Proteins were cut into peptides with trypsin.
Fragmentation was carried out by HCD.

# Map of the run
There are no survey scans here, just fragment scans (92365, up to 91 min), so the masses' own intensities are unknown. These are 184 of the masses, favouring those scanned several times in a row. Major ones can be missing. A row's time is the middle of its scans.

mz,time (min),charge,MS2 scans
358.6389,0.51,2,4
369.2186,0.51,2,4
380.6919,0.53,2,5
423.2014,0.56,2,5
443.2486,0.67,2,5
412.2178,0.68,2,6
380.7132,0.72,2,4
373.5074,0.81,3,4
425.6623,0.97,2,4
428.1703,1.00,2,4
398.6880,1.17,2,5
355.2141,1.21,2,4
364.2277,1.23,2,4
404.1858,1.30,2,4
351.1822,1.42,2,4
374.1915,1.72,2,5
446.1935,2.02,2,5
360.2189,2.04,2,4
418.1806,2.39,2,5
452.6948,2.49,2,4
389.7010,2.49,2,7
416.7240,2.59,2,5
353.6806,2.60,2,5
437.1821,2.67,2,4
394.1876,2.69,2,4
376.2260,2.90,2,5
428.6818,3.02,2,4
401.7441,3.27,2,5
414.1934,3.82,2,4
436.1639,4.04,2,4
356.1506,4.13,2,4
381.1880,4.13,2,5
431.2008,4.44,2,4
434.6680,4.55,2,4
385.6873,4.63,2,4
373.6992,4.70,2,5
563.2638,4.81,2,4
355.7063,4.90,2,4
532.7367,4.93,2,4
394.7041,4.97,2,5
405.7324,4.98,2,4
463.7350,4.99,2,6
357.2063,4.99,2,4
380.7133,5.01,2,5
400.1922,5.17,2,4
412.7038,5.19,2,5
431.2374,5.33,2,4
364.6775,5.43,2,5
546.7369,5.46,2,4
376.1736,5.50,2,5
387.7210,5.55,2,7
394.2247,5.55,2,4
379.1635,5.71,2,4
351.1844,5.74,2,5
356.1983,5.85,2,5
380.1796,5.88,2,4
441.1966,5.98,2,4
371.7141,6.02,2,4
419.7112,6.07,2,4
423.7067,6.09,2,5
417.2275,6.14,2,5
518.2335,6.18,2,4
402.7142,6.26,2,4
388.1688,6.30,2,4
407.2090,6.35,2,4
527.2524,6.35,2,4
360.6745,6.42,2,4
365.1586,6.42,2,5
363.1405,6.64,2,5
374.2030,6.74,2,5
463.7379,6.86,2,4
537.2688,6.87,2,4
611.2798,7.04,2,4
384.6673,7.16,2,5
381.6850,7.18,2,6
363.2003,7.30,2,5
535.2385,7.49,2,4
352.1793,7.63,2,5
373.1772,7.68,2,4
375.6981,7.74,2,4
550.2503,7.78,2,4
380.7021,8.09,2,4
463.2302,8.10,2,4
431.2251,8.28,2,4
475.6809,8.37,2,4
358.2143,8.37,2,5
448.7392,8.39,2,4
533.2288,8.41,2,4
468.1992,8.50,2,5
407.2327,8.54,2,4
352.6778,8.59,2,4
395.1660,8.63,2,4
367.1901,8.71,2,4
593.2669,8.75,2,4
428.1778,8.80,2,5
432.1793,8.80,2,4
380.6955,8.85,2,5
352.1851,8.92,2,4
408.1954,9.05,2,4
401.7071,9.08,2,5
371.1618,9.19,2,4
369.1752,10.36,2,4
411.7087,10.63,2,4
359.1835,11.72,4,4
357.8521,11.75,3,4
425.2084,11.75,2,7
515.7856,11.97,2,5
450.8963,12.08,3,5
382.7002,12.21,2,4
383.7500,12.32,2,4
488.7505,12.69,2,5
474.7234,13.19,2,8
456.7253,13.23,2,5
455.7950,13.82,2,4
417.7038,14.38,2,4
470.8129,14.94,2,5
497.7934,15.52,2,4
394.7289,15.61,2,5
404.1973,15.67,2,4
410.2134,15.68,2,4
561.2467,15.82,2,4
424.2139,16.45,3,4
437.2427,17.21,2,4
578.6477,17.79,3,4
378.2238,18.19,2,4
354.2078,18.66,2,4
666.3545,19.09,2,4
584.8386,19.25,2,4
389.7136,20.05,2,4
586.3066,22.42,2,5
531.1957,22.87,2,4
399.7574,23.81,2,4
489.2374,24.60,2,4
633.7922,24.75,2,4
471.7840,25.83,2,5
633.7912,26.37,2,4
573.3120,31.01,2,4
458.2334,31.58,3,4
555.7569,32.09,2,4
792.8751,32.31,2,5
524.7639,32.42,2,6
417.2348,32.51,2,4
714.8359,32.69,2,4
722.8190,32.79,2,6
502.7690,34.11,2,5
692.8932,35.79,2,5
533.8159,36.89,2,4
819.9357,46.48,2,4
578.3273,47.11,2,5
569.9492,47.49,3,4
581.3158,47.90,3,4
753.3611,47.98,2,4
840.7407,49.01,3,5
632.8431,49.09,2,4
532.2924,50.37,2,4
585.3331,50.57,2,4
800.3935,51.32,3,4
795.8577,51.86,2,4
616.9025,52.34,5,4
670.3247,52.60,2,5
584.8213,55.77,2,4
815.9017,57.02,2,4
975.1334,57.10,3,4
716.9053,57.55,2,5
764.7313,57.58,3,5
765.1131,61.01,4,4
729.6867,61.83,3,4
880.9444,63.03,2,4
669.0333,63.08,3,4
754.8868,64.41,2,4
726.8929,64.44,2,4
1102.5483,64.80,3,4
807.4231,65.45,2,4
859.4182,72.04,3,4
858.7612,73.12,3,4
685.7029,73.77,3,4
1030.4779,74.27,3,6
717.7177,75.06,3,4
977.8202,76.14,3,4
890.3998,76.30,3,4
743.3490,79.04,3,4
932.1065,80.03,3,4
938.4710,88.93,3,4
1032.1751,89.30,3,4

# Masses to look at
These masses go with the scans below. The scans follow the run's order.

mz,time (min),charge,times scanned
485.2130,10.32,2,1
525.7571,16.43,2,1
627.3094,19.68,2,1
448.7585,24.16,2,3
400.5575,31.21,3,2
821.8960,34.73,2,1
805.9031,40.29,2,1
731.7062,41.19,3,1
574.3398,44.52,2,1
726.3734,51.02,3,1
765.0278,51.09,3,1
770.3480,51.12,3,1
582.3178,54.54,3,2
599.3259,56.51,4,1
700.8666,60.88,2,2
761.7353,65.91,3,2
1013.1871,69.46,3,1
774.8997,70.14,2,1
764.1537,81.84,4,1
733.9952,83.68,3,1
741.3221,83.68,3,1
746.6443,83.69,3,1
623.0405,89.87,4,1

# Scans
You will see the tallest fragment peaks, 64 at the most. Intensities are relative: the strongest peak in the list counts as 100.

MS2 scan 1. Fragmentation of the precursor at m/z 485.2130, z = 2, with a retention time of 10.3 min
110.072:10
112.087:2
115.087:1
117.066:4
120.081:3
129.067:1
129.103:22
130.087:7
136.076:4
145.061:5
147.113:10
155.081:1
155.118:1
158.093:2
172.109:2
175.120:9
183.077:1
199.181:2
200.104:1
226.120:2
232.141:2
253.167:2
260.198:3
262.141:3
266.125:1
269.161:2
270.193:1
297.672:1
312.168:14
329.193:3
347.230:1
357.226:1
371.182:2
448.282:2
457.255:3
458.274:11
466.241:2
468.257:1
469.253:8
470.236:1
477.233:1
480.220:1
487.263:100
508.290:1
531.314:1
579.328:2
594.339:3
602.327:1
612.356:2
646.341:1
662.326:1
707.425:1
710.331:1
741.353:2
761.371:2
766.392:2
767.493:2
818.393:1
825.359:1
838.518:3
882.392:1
Peak labels:
a2 117.066
y1-H2O 129.103
y1-NH3 130.087
b2 145.061
y1 147.113
y2 260.198
y3 347.230
y4 448.282
y5-CH4SO 531.314
y6-CH4SO 646.341
y7-CH4SO 761.371
y8-CH4SO 818.393
y8 882.392
Matches:
#1 SGDDM[+15.9949]TSLK (highly likely)

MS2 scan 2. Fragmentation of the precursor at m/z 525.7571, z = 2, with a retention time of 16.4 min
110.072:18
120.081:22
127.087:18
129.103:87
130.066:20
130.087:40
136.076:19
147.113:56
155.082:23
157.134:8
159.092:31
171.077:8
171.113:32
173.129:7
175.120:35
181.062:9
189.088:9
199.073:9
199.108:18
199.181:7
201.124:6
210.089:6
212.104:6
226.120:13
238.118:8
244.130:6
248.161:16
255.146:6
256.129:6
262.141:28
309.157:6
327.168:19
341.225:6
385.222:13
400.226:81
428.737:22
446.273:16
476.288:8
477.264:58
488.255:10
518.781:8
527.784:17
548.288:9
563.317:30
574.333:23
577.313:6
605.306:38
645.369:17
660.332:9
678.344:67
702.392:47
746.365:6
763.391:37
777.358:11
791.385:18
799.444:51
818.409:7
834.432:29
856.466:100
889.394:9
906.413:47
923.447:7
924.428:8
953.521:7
Peak labels:
y1 175.120
a2 189.088
b2-H2O 199.073
y4 476.288
y5 563.317
y6-H2O 660.332
y6 678.344
y8 834.432
Matches:
#1 ESGVDSTSLR (highly likely)

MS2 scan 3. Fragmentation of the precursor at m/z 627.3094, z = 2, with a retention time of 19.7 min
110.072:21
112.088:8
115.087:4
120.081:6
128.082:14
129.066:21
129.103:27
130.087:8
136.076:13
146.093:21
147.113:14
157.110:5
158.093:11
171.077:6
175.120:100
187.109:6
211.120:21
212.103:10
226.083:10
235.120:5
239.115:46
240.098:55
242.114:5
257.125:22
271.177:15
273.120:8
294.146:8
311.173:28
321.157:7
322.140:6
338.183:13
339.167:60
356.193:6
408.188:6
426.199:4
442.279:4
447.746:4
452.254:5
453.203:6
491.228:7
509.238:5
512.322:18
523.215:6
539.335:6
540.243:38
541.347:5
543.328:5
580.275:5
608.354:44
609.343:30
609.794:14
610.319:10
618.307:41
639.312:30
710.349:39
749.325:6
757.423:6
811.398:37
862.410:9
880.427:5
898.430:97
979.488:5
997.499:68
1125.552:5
Peak labels:
imm R-NH3 112.088
imm Y 136.076
y1-H2O 157.110
y1-NH3 158.093
y1 175.120
int(VS) 187.109
b2-H2O 239.115
b2-NH3 240.098
b2 257.125
y2-NH3 273.120
b3-H2O 338.183
b3-NH3 339.167
b3 356.193
b4-NH3 426.199
y4-NH3 523.215
y4 540.243
precursor-H2O^2 618.307
y5 639.312
y6 710.349
y7 811.398
y8-H2O 880.427
y8 898.430
y9-H2O 979.488
y9 997.499
y10 1125.552
Matches:
#1 QQVSTAVSYDR (almost certain)

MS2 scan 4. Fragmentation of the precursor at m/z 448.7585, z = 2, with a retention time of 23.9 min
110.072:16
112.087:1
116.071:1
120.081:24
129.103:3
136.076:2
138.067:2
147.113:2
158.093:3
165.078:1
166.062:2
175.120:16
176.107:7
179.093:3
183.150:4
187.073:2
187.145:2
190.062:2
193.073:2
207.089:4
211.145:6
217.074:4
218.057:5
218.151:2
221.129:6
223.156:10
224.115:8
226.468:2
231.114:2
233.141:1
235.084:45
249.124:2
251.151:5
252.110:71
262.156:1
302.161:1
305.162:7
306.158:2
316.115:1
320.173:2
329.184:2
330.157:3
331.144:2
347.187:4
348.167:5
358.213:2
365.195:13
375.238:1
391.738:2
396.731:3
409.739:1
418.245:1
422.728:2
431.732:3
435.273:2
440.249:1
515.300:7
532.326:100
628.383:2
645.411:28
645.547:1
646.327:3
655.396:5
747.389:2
Peak labels:
imm H 110.072
imm R-NH3 112.087
imm F 120.081
y1-NH3 158.093
y1 175.120
int(IP-CO) 183.150
int(IP) 211.145
int(HI-CO) 223.156
a2 224.115
b2-NH3 235.084
int(HI) 251.151
b2 252.110
y2-NH3 305.162
b3-H2O 347.187
b3-NH3 348.167
int(PLF) 358.213
b3 365.195
y6^2 391.738
y3-NH3 418.245
y3 435.273
precursor-NH3^2 440.249
y4-NH3 515.300
y4 532.326
y5-NH3 628.383
y5 645.411
Matches:
#1 NHIPLFR (almost certain)

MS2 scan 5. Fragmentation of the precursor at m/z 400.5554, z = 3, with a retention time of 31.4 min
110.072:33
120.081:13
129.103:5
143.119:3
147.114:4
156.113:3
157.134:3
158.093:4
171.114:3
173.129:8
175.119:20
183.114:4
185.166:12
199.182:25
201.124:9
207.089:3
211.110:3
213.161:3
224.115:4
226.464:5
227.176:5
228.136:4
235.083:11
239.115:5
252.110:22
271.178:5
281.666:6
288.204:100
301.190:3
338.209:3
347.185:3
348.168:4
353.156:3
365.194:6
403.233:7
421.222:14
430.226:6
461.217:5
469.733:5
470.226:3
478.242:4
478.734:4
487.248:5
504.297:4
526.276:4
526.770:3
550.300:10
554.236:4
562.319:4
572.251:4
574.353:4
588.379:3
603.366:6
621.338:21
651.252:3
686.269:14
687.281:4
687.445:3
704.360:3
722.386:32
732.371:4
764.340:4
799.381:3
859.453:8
Peak labels:
imm H 110.072
imm F 120.081
y1-NH3 158.093
y1 175.119
a2 199.182
int(NH-CO) 224.115
b2 227.176
int(LN) 228.136
int(HT) 239.115
int(NH) 252.110
y2-NH3 271.178
y2 288.204
int(NHT) 353.156
int(LNH) 365.194
y3 403.233
y7-H2O^2 421.222
y7^2 430.226
y8-H2O^2 478.242
y8-NH3^2 478.734
y8^2 487.248
y4 550.300
y5 621.338
y6 722.386
y7 859.453
Matches:
#1 LLNHTAFDLR (almost certain)

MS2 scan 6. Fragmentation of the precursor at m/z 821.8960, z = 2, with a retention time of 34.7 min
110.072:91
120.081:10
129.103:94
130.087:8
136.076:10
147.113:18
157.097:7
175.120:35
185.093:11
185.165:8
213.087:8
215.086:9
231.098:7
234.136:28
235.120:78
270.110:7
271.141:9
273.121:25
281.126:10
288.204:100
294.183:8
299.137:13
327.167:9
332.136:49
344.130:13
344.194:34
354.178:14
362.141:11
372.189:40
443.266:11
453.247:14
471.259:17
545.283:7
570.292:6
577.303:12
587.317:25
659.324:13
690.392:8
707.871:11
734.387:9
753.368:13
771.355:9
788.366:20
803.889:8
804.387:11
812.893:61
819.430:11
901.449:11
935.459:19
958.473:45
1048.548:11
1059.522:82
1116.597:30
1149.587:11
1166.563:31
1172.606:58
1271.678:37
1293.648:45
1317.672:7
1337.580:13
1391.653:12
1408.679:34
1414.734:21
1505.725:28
Peak labels:
imm H 110.072
imm F 120.081
int(PS-CO) 157.097
y1 175.120
int(PS) 185.093
int(PD) 213.087
b2 235.120
int(PDG) 270.110
y2 288.204
b3-H2O 332.136
y5-NH3 570.292
y5 587.317
y6 734.387
y14^2 753.368
y7-NH3 804.387
precursor-H2O^2 812.893
y8 935.459
y9 1048.548
y10 1149.587
y12 1293.648
b13-H2O 1337.580
y13-NH3 1391.653
y13 1408.679
y14 1505.725
Matches:
#1 HPDGSTLNSFPSDIR (about even)
#2 HPDGSTLNSFPSDLR (about even)

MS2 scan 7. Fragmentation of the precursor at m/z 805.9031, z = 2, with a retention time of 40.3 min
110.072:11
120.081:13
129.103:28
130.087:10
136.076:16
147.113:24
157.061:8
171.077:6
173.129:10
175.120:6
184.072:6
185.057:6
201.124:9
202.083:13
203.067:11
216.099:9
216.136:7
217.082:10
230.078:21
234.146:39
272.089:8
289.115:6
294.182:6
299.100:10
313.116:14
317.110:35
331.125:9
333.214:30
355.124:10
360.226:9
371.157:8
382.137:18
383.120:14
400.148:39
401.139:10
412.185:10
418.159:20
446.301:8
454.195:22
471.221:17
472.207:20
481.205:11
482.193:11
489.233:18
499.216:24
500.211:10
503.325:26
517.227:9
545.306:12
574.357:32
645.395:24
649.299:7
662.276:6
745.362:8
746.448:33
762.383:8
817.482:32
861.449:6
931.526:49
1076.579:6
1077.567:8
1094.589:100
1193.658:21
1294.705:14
Peak labels:
y1-H2O 129.103
y1-NH3 130.087
imm Y 136.076
y1 147.113
int(TV-CO) 173.129
b2-H2O 184.072
b2-NH3 185.057
int(TV) 201.124
b2 202.083
y2-H2O 216.136
int(N[+0.9840]T) 217.082
int(NN[+0.9840]) 230.078
y2 234.146
a3 289.115
b3-H2O 299.100
int(NN[+0.9840]T-H2O) 313.116
b3 317.110
int(NN[+0.9840]T) 331.125
y3 333.214
b4-H2O 400.148
b4 418.159
y4 446.301
a5 489.233
b5-H2O 499.216
y5 503.325
b5 517.227
y6 574.357
y7 645.395
b6-H2O 662.276
y8 746.448
y9 817.482
y10 931.526
y11-H2O 1076.579
y11-NH3 1077.567
y11 1094.589
y12 1193.658
y13 1294.705
Matches:
#1 SNN[+0.9840]TVYNATAAGIVSK (more likely than not)
#2 SN[+0.9840]NTVYNATAAGIVSK (less likely)

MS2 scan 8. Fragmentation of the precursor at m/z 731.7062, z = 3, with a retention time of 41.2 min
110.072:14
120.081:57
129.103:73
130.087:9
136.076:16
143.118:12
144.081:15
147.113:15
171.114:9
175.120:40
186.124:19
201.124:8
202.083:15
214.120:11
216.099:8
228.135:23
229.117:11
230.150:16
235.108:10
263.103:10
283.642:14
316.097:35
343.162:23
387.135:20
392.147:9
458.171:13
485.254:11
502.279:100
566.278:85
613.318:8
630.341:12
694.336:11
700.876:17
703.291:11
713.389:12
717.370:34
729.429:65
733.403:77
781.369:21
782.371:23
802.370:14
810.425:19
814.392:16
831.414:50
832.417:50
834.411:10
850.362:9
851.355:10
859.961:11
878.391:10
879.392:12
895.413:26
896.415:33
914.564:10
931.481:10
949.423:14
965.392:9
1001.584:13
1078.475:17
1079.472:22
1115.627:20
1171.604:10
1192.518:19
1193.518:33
Peak labels:
imm F 120.081
y1 175.120
b3-NH3 316.097
b4-NH3 387.135
int(FDE) 392.147
b5-NH3 458.171
y7 729.429
b15^2 781.369
y15^2 810.425
y16^2 859.961
b9 965.392
y10 1001.584
b10 1078.475
b10 M+1 1079.472
y11 1115.627
b11 1192.518
Matches:
#1 QGM[+15.9949]AAVFDEINSGKPVTSGLR (highly likely)

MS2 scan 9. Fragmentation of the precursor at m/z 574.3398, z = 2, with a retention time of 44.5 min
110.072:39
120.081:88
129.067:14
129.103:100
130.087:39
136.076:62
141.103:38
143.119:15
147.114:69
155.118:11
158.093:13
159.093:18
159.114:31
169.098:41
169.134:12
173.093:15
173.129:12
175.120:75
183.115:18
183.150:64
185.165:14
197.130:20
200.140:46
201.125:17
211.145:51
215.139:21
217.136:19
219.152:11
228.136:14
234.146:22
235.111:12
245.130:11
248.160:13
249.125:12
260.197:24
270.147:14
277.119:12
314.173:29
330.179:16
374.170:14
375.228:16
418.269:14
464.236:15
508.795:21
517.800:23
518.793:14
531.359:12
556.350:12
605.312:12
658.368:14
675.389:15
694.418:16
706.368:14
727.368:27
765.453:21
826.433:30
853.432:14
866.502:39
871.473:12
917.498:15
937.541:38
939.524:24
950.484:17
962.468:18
Peak labels:
y1-H2O 129.103
y1-NH3 130.087
imm Y 136.076
y1 147.114
a2 183.150
b2 211.145
y2 234.146
int(PAT) 270.147
y4 418.269
y10-H2O^2 508.795
y10^2 517.800
y6 694.418
y7 765.453
y8 866.502
y9 937.541
Matches:
#1 LPATAYLALSK (almost certain)

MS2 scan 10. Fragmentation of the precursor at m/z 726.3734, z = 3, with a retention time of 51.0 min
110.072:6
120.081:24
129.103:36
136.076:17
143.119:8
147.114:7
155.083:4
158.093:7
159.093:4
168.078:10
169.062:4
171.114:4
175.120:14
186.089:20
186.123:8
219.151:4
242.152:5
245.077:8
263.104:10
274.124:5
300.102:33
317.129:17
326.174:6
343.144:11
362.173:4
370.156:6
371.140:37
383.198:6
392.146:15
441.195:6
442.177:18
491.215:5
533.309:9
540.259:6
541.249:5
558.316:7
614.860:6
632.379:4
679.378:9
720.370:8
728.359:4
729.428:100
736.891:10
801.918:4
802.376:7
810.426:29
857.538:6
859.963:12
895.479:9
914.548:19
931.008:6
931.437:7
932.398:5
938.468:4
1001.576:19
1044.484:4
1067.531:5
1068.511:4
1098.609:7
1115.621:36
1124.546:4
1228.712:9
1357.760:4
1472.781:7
Compared with scan 8, the neutral mass is about 16.00 Da lighter. Recurring here: scan 8's y1, y7, y10, y11, y15^2 and y16^2.
Peak labels:
imm F 120.081
int(AV-CO) 143.119
a2 158.093
b2-H2O 168.078
b2-NH3 169.062
int(AV) 171.114
y1 175.120
b2 186.089
int(GK) 186.123
int(AAV) 242.152
int(DE) 245.077
int(FD) 263.104
int(MAA) 274.124
b3-NH3 300.102
b3 317.129
int(VFD) 362.173
b4-H2O 370.156
b4-NH3 371.140
int(FDE) 392.146
b5-H2O 441.195
b5-NH3 442.177
int(VFDE) 491.215
y5 533.309
b6-H2O 540.259
b6-NH3 541.249
y11^2 558.316
y12^2 614.860
y6 632.379
y13^2 679.378
precursor-H2O^3 720.370
y7 729.428
y14^2 736.891
y15-NH3^2 801.918
y15^2 810.426
y8 857.538
y16^2 859.963
y17^2 895.479
y9 914.548
y18^2 931.008
b9-NH3 932.398
y10 1001.576
b10-H2O 1044.484
y11-NH3 1098.609
y11 1115.621
y12 1228.712
y13 1357.760
y14 1472.781
Matches:
#1 QGMAAVFDEINSGKPVTSGLR (almost certain)

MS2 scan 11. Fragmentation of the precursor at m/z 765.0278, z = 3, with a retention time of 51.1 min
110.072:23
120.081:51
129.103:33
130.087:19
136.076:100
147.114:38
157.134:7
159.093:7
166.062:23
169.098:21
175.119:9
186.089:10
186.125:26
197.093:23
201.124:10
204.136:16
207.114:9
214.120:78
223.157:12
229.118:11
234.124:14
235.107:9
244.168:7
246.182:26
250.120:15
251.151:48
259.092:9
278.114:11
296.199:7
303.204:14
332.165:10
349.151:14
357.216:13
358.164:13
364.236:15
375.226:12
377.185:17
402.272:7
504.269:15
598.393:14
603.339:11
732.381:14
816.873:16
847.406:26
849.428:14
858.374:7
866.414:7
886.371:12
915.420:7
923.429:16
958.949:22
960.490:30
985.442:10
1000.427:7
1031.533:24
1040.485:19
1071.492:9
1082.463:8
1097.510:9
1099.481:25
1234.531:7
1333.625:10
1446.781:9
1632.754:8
Peak labels: none made
Matches: no confident match

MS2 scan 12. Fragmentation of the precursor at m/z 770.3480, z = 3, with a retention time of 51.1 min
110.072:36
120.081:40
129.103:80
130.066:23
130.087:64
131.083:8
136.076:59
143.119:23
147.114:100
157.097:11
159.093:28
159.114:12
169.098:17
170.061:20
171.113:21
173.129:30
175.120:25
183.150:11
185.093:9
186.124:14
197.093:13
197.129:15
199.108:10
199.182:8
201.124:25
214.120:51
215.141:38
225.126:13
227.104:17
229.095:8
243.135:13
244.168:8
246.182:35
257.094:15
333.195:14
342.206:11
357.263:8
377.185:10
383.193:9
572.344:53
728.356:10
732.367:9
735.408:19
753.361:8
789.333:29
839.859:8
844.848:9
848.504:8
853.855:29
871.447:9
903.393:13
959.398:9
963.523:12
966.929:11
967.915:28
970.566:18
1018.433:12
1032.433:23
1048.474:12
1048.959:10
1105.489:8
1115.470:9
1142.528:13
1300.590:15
Peak labels:
y1-H2O 129.103
y1-NH3 130.087
imm Y 136.076
y1 147.114
a2 186.124
b2-NH3 197.093
b2 214.120
y2 246.182
b3 377.185
y17^2 966.929
y18^2 1048.474
y19^2 1105.489
Matches:
#1 VNYANVSTNNYALDEVEEVK, carrying a potassium ion in place of a proton (+37.956 Da) at an undetermined site (about even)

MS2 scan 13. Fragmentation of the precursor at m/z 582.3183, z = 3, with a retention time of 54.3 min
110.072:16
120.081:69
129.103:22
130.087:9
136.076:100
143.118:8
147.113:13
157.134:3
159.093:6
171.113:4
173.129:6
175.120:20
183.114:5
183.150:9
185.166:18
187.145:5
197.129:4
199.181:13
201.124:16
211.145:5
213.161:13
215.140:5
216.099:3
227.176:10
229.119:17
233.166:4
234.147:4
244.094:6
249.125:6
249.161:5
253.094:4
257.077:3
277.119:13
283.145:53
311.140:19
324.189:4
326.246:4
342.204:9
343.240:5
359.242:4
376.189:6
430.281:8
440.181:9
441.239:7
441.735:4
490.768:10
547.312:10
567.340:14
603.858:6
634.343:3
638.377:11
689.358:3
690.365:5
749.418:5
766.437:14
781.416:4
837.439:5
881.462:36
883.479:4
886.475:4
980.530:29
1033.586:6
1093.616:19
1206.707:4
Peak labels:
imm H 110.072
imm F 120.081
imm Y 136.076
y1 175.120
int(VI-CO) 185.166
int(IL-CO) 199.181
int(EV-CO) 201.124
int(VI) 213.161
int(DQ-CO) 216.099
int(IL) 227.176
int(EV) 229.119
int(DQ) 244.094
int(FE-CO) 249.125
int(FE) 277.119
a2 283.145
b2 311.140
int(VIL) 326.246
int(EVI) 342.204
y3 359.242
int(FEV) 376.189
y4 430.281
b3 440.181
y8^2 441.239
y9^2 490.768
y10^2 547.312
y5 567.340
y11^2 603.858
y6 638.377
y7-NH3 749.418
y7 766.437
y8 881.462
y9 980.530
y10 1093.616
y11 1206.707
Matches:
#1 YFEVILVDQAHAAIR (almost certain)

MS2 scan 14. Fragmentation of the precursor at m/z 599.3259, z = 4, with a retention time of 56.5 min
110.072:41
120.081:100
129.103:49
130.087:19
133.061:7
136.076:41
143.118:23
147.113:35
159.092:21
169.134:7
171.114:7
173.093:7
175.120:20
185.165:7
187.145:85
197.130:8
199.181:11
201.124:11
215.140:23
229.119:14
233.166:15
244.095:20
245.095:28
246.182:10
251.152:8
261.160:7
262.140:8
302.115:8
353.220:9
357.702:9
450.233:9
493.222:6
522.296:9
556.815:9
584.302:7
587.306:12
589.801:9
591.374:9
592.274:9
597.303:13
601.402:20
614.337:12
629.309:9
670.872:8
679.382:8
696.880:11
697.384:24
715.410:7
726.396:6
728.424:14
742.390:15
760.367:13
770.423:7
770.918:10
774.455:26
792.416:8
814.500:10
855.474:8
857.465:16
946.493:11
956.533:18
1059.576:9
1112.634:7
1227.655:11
Peak labels:
imm H 110.072
imm F 120.081
y1-H2O 129.103
y1-NH3 130.087
imm Y 136.076
y1 147.113
y2-NH3 201.124
y11-H2O^2 589.801
b5 629.309
y13^2 696.880
b19^3 726.396
b6 742.390
y14^2 770.423
y14^2 M+1 770.918
y7 774.455
b7 855.474
y9 946.493
y17-NH3^2 956.533
y10 1059.576
Matches:
#1 KHEAYLLFPVHLDGTLLDNAK (highly likely)

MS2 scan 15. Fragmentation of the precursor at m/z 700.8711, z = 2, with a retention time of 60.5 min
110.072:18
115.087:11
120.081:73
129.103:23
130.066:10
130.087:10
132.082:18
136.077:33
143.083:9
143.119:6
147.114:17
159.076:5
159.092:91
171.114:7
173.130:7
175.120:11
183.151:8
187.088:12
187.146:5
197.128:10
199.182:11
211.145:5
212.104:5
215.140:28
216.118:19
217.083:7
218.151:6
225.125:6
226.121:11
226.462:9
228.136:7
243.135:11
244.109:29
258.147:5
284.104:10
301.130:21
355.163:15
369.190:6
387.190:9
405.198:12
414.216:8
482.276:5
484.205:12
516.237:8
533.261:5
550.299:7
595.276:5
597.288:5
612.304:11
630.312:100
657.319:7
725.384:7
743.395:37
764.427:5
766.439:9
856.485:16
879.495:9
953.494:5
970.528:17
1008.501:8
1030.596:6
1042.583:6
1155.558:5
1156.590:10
Peak labels:
a2 115.087
y1-H2O 129.103
y1-NH3 130.087
imm Y 136.077
b2 143.083
y1 147.114
b3-H2O 212.104
y6 766.439
y8 1042.583
Matches:
#1 AASEYLYEILTK (about even)
Apparently also in the isolation window: GWWNILPQEEK (2+), giving b2 244.109, y3 405.198, y5 630.312, b5 657.319, y6 743.395

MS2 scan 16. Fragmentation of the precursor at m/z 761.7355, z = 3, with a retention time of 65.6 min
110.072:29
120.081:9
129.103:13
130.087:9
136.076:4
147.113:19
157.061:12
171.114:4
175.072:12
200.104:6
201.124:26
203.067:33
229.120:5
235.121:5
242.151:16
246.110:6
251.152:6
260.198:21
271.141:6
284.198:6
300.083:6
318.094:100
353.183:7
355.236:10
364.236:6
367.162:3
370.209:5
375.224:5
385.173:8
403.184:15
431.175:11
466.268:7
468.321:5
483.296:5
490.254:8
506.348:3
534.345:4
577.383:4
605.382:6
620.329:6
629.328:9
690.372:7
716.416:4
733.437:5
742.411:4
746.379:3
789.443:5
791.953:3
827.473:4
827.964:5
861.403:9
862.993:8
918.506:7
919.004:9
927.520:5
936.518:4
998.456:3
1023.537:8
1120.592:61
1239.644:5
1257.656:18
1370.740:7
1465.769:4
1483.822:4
Peak labels:
imm H 110.072
imm F 120.081
y1-H2O 129.103
y1-NH3 130.087
y1 147.113
int(AV) 171.114
a2 175.072
int(QA) 200.104
int(VT) 201.124
b2 203.067
int(DI) 229.120
int(HP) 235.121
int(IQ) 242.151
int(LH) 251.152
y2 260.198
int(QAA) 271.141
int(AVL) 284.198
b3-H2O 300.083
b3 318.094
int(AAVL) 355.236
int(LLH) 364.236
int(QAAV) 370.209
y3 375.224
a4 403.184
b4 431.175
y4 490.254
y11-H2O^2 620.329
y11^2 629.328
y6 690.372
y13^2 742.411
y7 789.443
y14^2 791.953
y15^2 827.473
y16^2 862.993
y8-H2O 918.506
y8 936.518
y9 1023.537
y10 1120.592
y11-H2O 1239.644
y11 1257.656
y12 1370.740
y13 1483.822
Matches:
#1 SDDIQAAVLLHPSFVTVDDIK (almost certain)

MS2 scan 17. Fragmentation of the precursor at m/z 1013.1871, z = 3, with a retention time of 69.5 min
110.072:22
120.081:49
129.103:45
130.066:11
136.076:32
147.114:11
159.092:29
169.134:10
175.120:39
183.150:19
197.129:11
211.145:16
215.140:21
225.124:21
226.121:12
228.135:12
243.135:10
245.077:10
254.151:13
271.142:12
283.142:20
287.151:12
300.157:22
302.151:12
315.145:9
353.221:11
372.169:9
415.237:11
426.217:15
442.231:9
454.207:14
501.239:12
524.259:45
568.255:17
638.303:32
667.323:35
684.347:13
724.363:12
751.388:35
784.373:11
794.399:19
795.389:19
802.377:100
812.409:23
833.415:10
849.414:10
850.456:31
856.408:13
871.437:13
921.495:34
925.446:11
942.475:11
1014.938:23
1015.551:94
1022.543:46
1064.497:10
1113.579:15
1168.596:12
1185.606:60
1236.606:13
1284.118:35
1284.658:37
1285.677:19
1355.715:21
Peak labels:
imm H 110.072
imm F 120.081
imm Y 136.076
imm W 159.092
y1 175.120
int(PL-CO) 183.150
int(PL) 211.145
int(QP) 226.121
int(VQ) 228.135
int(GVN) 271.142
int(PAN) 283.142
a2 287.151
b2 315.145
b3 372.169
int(PLSGS) 442.231
b4-NH3 454.207
y4 524.259
b5-NH3 568.255
y5 638.303
b6-NH3 667.323
b6 684.347
y6 751.388
b7-H2O 794.399
b7-NH3 795.389
b7 812.409
y7 850.456
y8 921.495
b9 1022.543
y21^2 1113.579
y10 1185.606
b12-NH3 1236.606
y12 1355.715
Matches:
#1 QWGVNVQPLSGSPANFAVYTAVLNPHDR (highly likely)

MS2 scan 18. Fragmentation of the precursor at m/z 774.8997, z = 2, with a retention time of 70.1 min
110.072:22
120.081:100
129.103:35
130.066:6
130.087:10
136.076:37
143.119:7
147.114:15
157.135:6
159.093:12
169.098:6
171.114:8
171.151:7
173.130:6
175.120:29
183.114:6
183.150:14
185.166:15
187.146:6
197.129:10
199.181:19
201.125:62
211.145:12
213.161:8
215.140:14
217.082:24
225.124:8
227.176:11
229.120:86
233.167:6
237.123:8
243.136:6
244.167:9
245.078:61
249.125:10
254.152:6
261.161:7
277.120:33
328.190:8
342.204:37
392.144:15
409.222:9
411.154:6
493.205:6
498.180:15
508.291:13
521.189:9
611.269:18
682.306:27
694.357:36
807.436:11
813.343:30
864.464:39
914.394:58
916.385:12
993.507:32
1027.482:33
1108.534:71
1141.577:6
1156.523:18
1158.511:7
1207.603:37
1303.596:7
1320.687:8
Peak labels:
imm F 120.081
int(GL-CO) 143.119
int(GL) 171.114
y1 175.120
int(LV-CO) 185.166
int(LL-CO) 199.181
a2 201.125
int(LV) 213.161
int(DE-CO) 217.082
int(LL) 227.176
b2 229.120
int(DE) 245.078
int(LVD) 328.190
b3 342.204
y3 409.222
y4 508.291
y6 694.357
y7 807.436
y8 864.464
y9 993.507
y10 1108.534
y11 1207.603
y12 1320.687
Matches:
#1 DLLVDEGLGEVSFR (almost certain)

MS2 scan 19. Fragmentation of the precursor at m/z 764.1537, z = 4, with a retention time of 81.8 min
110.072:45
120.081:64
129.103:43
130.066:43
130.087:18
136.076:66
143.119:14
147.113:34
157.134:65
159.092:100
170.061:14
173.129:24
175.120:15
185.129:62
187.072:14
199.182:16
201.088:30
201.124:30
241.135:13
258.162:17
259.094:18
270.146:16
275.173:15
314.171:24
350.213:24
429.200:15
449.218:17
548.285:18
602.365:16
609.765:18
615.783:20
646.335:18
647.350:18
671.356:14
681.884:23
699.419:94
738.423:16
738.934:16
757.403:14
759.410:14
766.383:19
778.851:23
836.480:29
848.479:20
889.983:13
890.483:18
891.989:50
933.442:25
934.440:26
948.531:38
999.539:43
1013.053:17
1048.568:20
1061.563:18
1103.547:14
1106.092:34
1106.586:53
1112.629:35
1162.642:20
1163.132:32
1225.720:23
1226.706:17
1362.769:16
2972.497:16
Peak labels:
imm H 110.072
imm Y 136.076
a2 157.134
int(SL-CO) 173.129
y1 175.120
b2 185.129
int(DA) 187.072
int(AE) 201.088
int(SL) 201.124
int(EE) 259.094
b3 314.171
y7^2 350.213
int(LDAE) 429.200
y6 602.365
y12^2 681.884
y7 699.419
y13^2 738.423
y8 836.480
y15^2 848.479
y16^2 891.989
y17^2 948.531
y9 999.539
y18^2 1013.053
y19^2 1048.568
y20^2 1106.092
y20^2 M+1 1106.586
y10 1112.629
y21^2 1162.642
y11 1225.720
y12 1362.769
Matches:
#1 LAEESSLLDAEISGYLHLLYHPGLLSGR (almost certain)

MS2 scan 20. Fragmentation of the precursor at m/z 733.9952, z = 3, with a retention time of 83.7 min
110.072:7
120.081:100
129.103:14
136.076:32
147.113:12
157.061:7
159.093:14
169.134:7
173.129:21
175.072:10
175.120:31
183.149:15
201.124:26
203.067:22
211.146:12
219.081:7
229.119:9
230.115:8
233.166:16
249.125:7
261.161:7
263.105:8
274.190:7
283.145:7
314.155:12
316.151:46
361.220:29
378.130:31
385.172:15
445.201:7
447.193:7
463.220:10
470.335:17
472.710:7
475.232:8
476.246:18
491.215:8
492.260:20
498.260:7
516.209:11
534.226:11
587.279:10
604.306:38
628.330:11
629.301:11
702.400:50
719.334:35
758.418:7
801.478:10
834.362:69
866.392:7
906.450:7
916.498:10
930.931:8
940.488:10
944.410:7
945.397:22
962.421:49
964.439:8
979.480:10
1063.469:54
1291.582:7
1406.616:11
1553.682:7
Peak labels:
imm F 120.081
int(SI-CO) 173.129
a2 175.072
y1 175.120
int(SI) 201.124
b2 203.067
int(MS) 219.081
int(DI) 229.119
y4-NH3^2 230.115
int(IF-CO) 233.166
int(IF) 261.161
int(FD) 263.105
y2 274.190
b3 316.151
y3 361.220
int(FDD) 378.130
b4 447.193
int(SIFD) 463.220
y8-H2O^2 472.710
y4 476.246
int(IFDD) 491.215
b5-H2O 516.209
b5 534.226
y5-NH3 587.279
y5 604.306
b6-H2O 629.301
y6 719.334
y7 834.362
y8-H2O 944.410
y8-NH3 945.397
y8 962.421
y9 1063.469
y11 1291.582
y12 1406.616
y13 1553.682
Matches:
#1 SDIMSIFDDLTQDDQDSVR (almost certain)

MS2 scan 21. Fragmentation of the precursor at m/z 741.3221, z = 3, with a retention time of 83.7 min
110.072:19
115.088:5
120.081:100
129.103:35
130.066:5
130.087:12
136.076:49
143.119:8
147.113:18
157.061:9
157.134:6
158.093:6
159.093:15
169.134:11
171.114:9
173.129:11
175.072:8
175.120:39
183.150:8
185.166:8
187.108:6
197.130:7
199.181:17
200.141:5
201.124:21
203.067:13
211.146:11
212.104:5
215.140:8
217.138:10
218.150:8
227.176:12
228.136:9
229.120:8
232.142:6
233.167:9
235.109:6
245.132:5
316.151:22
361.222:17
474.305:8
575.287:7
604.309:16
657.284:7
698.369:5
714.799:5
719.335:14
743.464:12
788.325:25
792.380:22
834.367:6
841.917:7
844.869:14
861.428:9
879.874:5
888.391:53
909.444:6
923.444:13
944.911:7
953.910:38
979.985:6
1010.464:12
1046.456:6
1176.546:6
Against scan 20, the neutral mass is about 21.98 Da heavier. Recurring here: that scan's b2, b3, y1, y3, y5, y6 and y7.
Peak labels:
imm F 120.081
y1-NH3 158.093
int(SI-CO) 173.129
a2 175.072
y1 175.120
int(SV) 187.108
int(LT-H2O) 197.130
int(SI) 201.124
b2 203.067
int(LT) 215.140
int(IM-CO) 217.138
int(DI) 229.120
int(IM) 245.132
b3 316.151
y3 361.222
y5 604.309
y11^2 657.284
y12^2 714.799
y6 719.335
y13^2 788.325
y7 834.367
y14^2 844.869
y15-NH3^2 879.874
y15^2 888.391
y16-H2O^2 944.911
y16^2 953.910
y17^2 1010.464
y9-NH3 1046.456
y10 1176.546
Matches:
#1 SDIMSIFDDLTQDDQDSVR + a sodium ion in place of a proton (+21.982 Da) (site open) (highly likely)

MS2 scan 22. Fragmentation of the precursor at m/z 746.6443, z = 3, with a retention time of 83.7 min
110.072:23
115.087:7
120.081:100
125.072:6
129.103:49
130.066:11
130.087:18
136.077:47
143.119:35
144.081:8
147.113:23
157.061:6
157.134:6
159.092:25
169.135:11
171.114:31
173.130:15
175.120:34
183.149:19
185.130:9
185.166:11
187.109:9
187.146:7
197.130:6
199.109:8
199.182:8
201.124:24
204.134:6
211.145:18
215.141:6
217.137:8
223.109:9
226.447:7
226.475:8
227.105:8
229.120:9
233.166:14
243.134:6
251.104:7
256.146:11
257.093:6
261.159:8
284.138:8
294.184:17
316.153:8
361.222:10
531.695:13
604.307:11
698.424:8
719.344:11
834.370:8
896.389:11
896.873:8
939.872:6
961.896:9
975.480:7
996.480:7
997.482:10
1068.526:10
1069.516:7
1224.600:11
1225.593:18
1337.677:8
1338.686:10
Peak labels:
imm F 120.081
y1 175.120
b3 316.153
y3 361.222
y5 604.307
y6 719.344
y7 834.370
y15^2 896.389
y16^2 961.896
Matches:
#1 SDIMSIFDDLTQDDQDSVR, carrying a potassium ion in place of a proton (+37.956 Da) at an undetermined site (about even)

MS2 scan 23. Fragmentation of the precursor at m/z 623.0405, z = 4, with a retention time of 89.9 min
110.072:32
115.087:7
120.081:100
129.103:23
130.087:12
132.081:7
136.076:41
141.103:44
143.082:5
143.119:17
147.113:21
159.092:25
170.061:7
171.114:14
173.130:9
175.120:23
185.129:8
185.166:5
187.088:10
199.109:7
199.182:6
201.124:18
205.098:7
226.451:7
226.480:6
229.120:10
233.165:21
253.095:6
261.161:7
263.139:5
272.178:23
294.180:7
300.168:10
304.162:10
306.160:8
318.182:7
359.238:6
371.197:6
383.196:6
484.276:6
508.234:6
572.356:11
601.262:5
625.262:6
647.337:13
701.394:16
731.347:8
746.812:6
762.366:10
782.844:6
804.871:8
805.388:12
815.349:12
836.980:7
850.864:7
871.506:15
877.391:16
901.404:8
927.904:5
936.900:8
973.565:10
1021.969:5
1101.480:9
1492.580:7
Peak labels:
imm H 110.072
imm F 120.081
imm W 159.092
y1 175.120
a2 272.178
b2 300.168
y2 304.162
int(FGI) 318.182
y15^3 601.262
y5 647.337
y12^2 746.812
y6 762.366
y13^2 815.349
y14^2 850.864
y7 877.391
y16-H2O^2 927.904
y16^2 936.900
y18^2 1021.969
y9 1101.480
Matches:
#1 IWFGIATAHDFESHDDITEER (almost certain)

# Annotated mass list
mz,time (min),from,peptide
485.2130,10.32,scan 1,SGDDM[+15.9949]TSLK
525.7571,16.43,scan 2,ESGVDSTSLR
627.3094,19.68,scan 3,QQVSTAVSYDR
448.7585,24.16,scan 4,NHIPLFR
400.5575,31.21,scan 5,LLNHTAFDLR
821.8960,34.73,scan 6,HPDGSTLNSFPSDIR (I or L uncertain)
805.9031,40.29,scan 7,SNN[+0.9840]TVYNATAAGIVSK (site uncertain)
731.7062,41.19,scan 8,QGM[+15.9949]AAVFDEINSGKPVTSGLR
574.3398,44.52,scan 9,LPATAYLALSK
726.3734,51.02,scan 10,QGMAAVFDEINSGKPVTSGLR
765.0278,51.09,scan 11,unlabelled
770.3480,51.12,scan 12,"VNYANVSTNNYALDEVEEVK plus a potassium ion in place of a proton (+37.956 Da), site not determined (only a guess)"
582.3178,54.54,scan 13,YFEVILVDQAHAAIR
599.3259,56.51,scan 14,KHEAYLLFPVHLDGTLLDNAK
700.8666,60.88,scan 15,AASEYLYEILTK (uncertain)
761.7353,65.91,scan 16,SDDIQAAVLLHPSFVTVDDIK
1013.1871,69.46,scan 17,QWGVNVQPLSGSPANFAVYTAVLNPHDR
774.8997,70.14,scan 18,DLLVDEGLGEVSFR
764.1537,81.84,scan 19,LAEESSLLDAEISGYLHLLYHPGLLSGR
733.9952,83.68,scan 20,SDIMSIFDDLTQDDQDSVR
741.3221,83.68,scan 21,SDIMSIFDDLTQDDQDSVR with a sodium ion in place of a proton (+21.982 Da); the site is not settled
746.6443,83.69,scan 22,"SDIMSIFDDLTQDDQDSVR, carrying a potassium ion in place of a proton (+37.956 Da) at an undetermined site (only a guess)"
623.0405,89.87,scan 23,IWFGIATAHDFESHDDITEER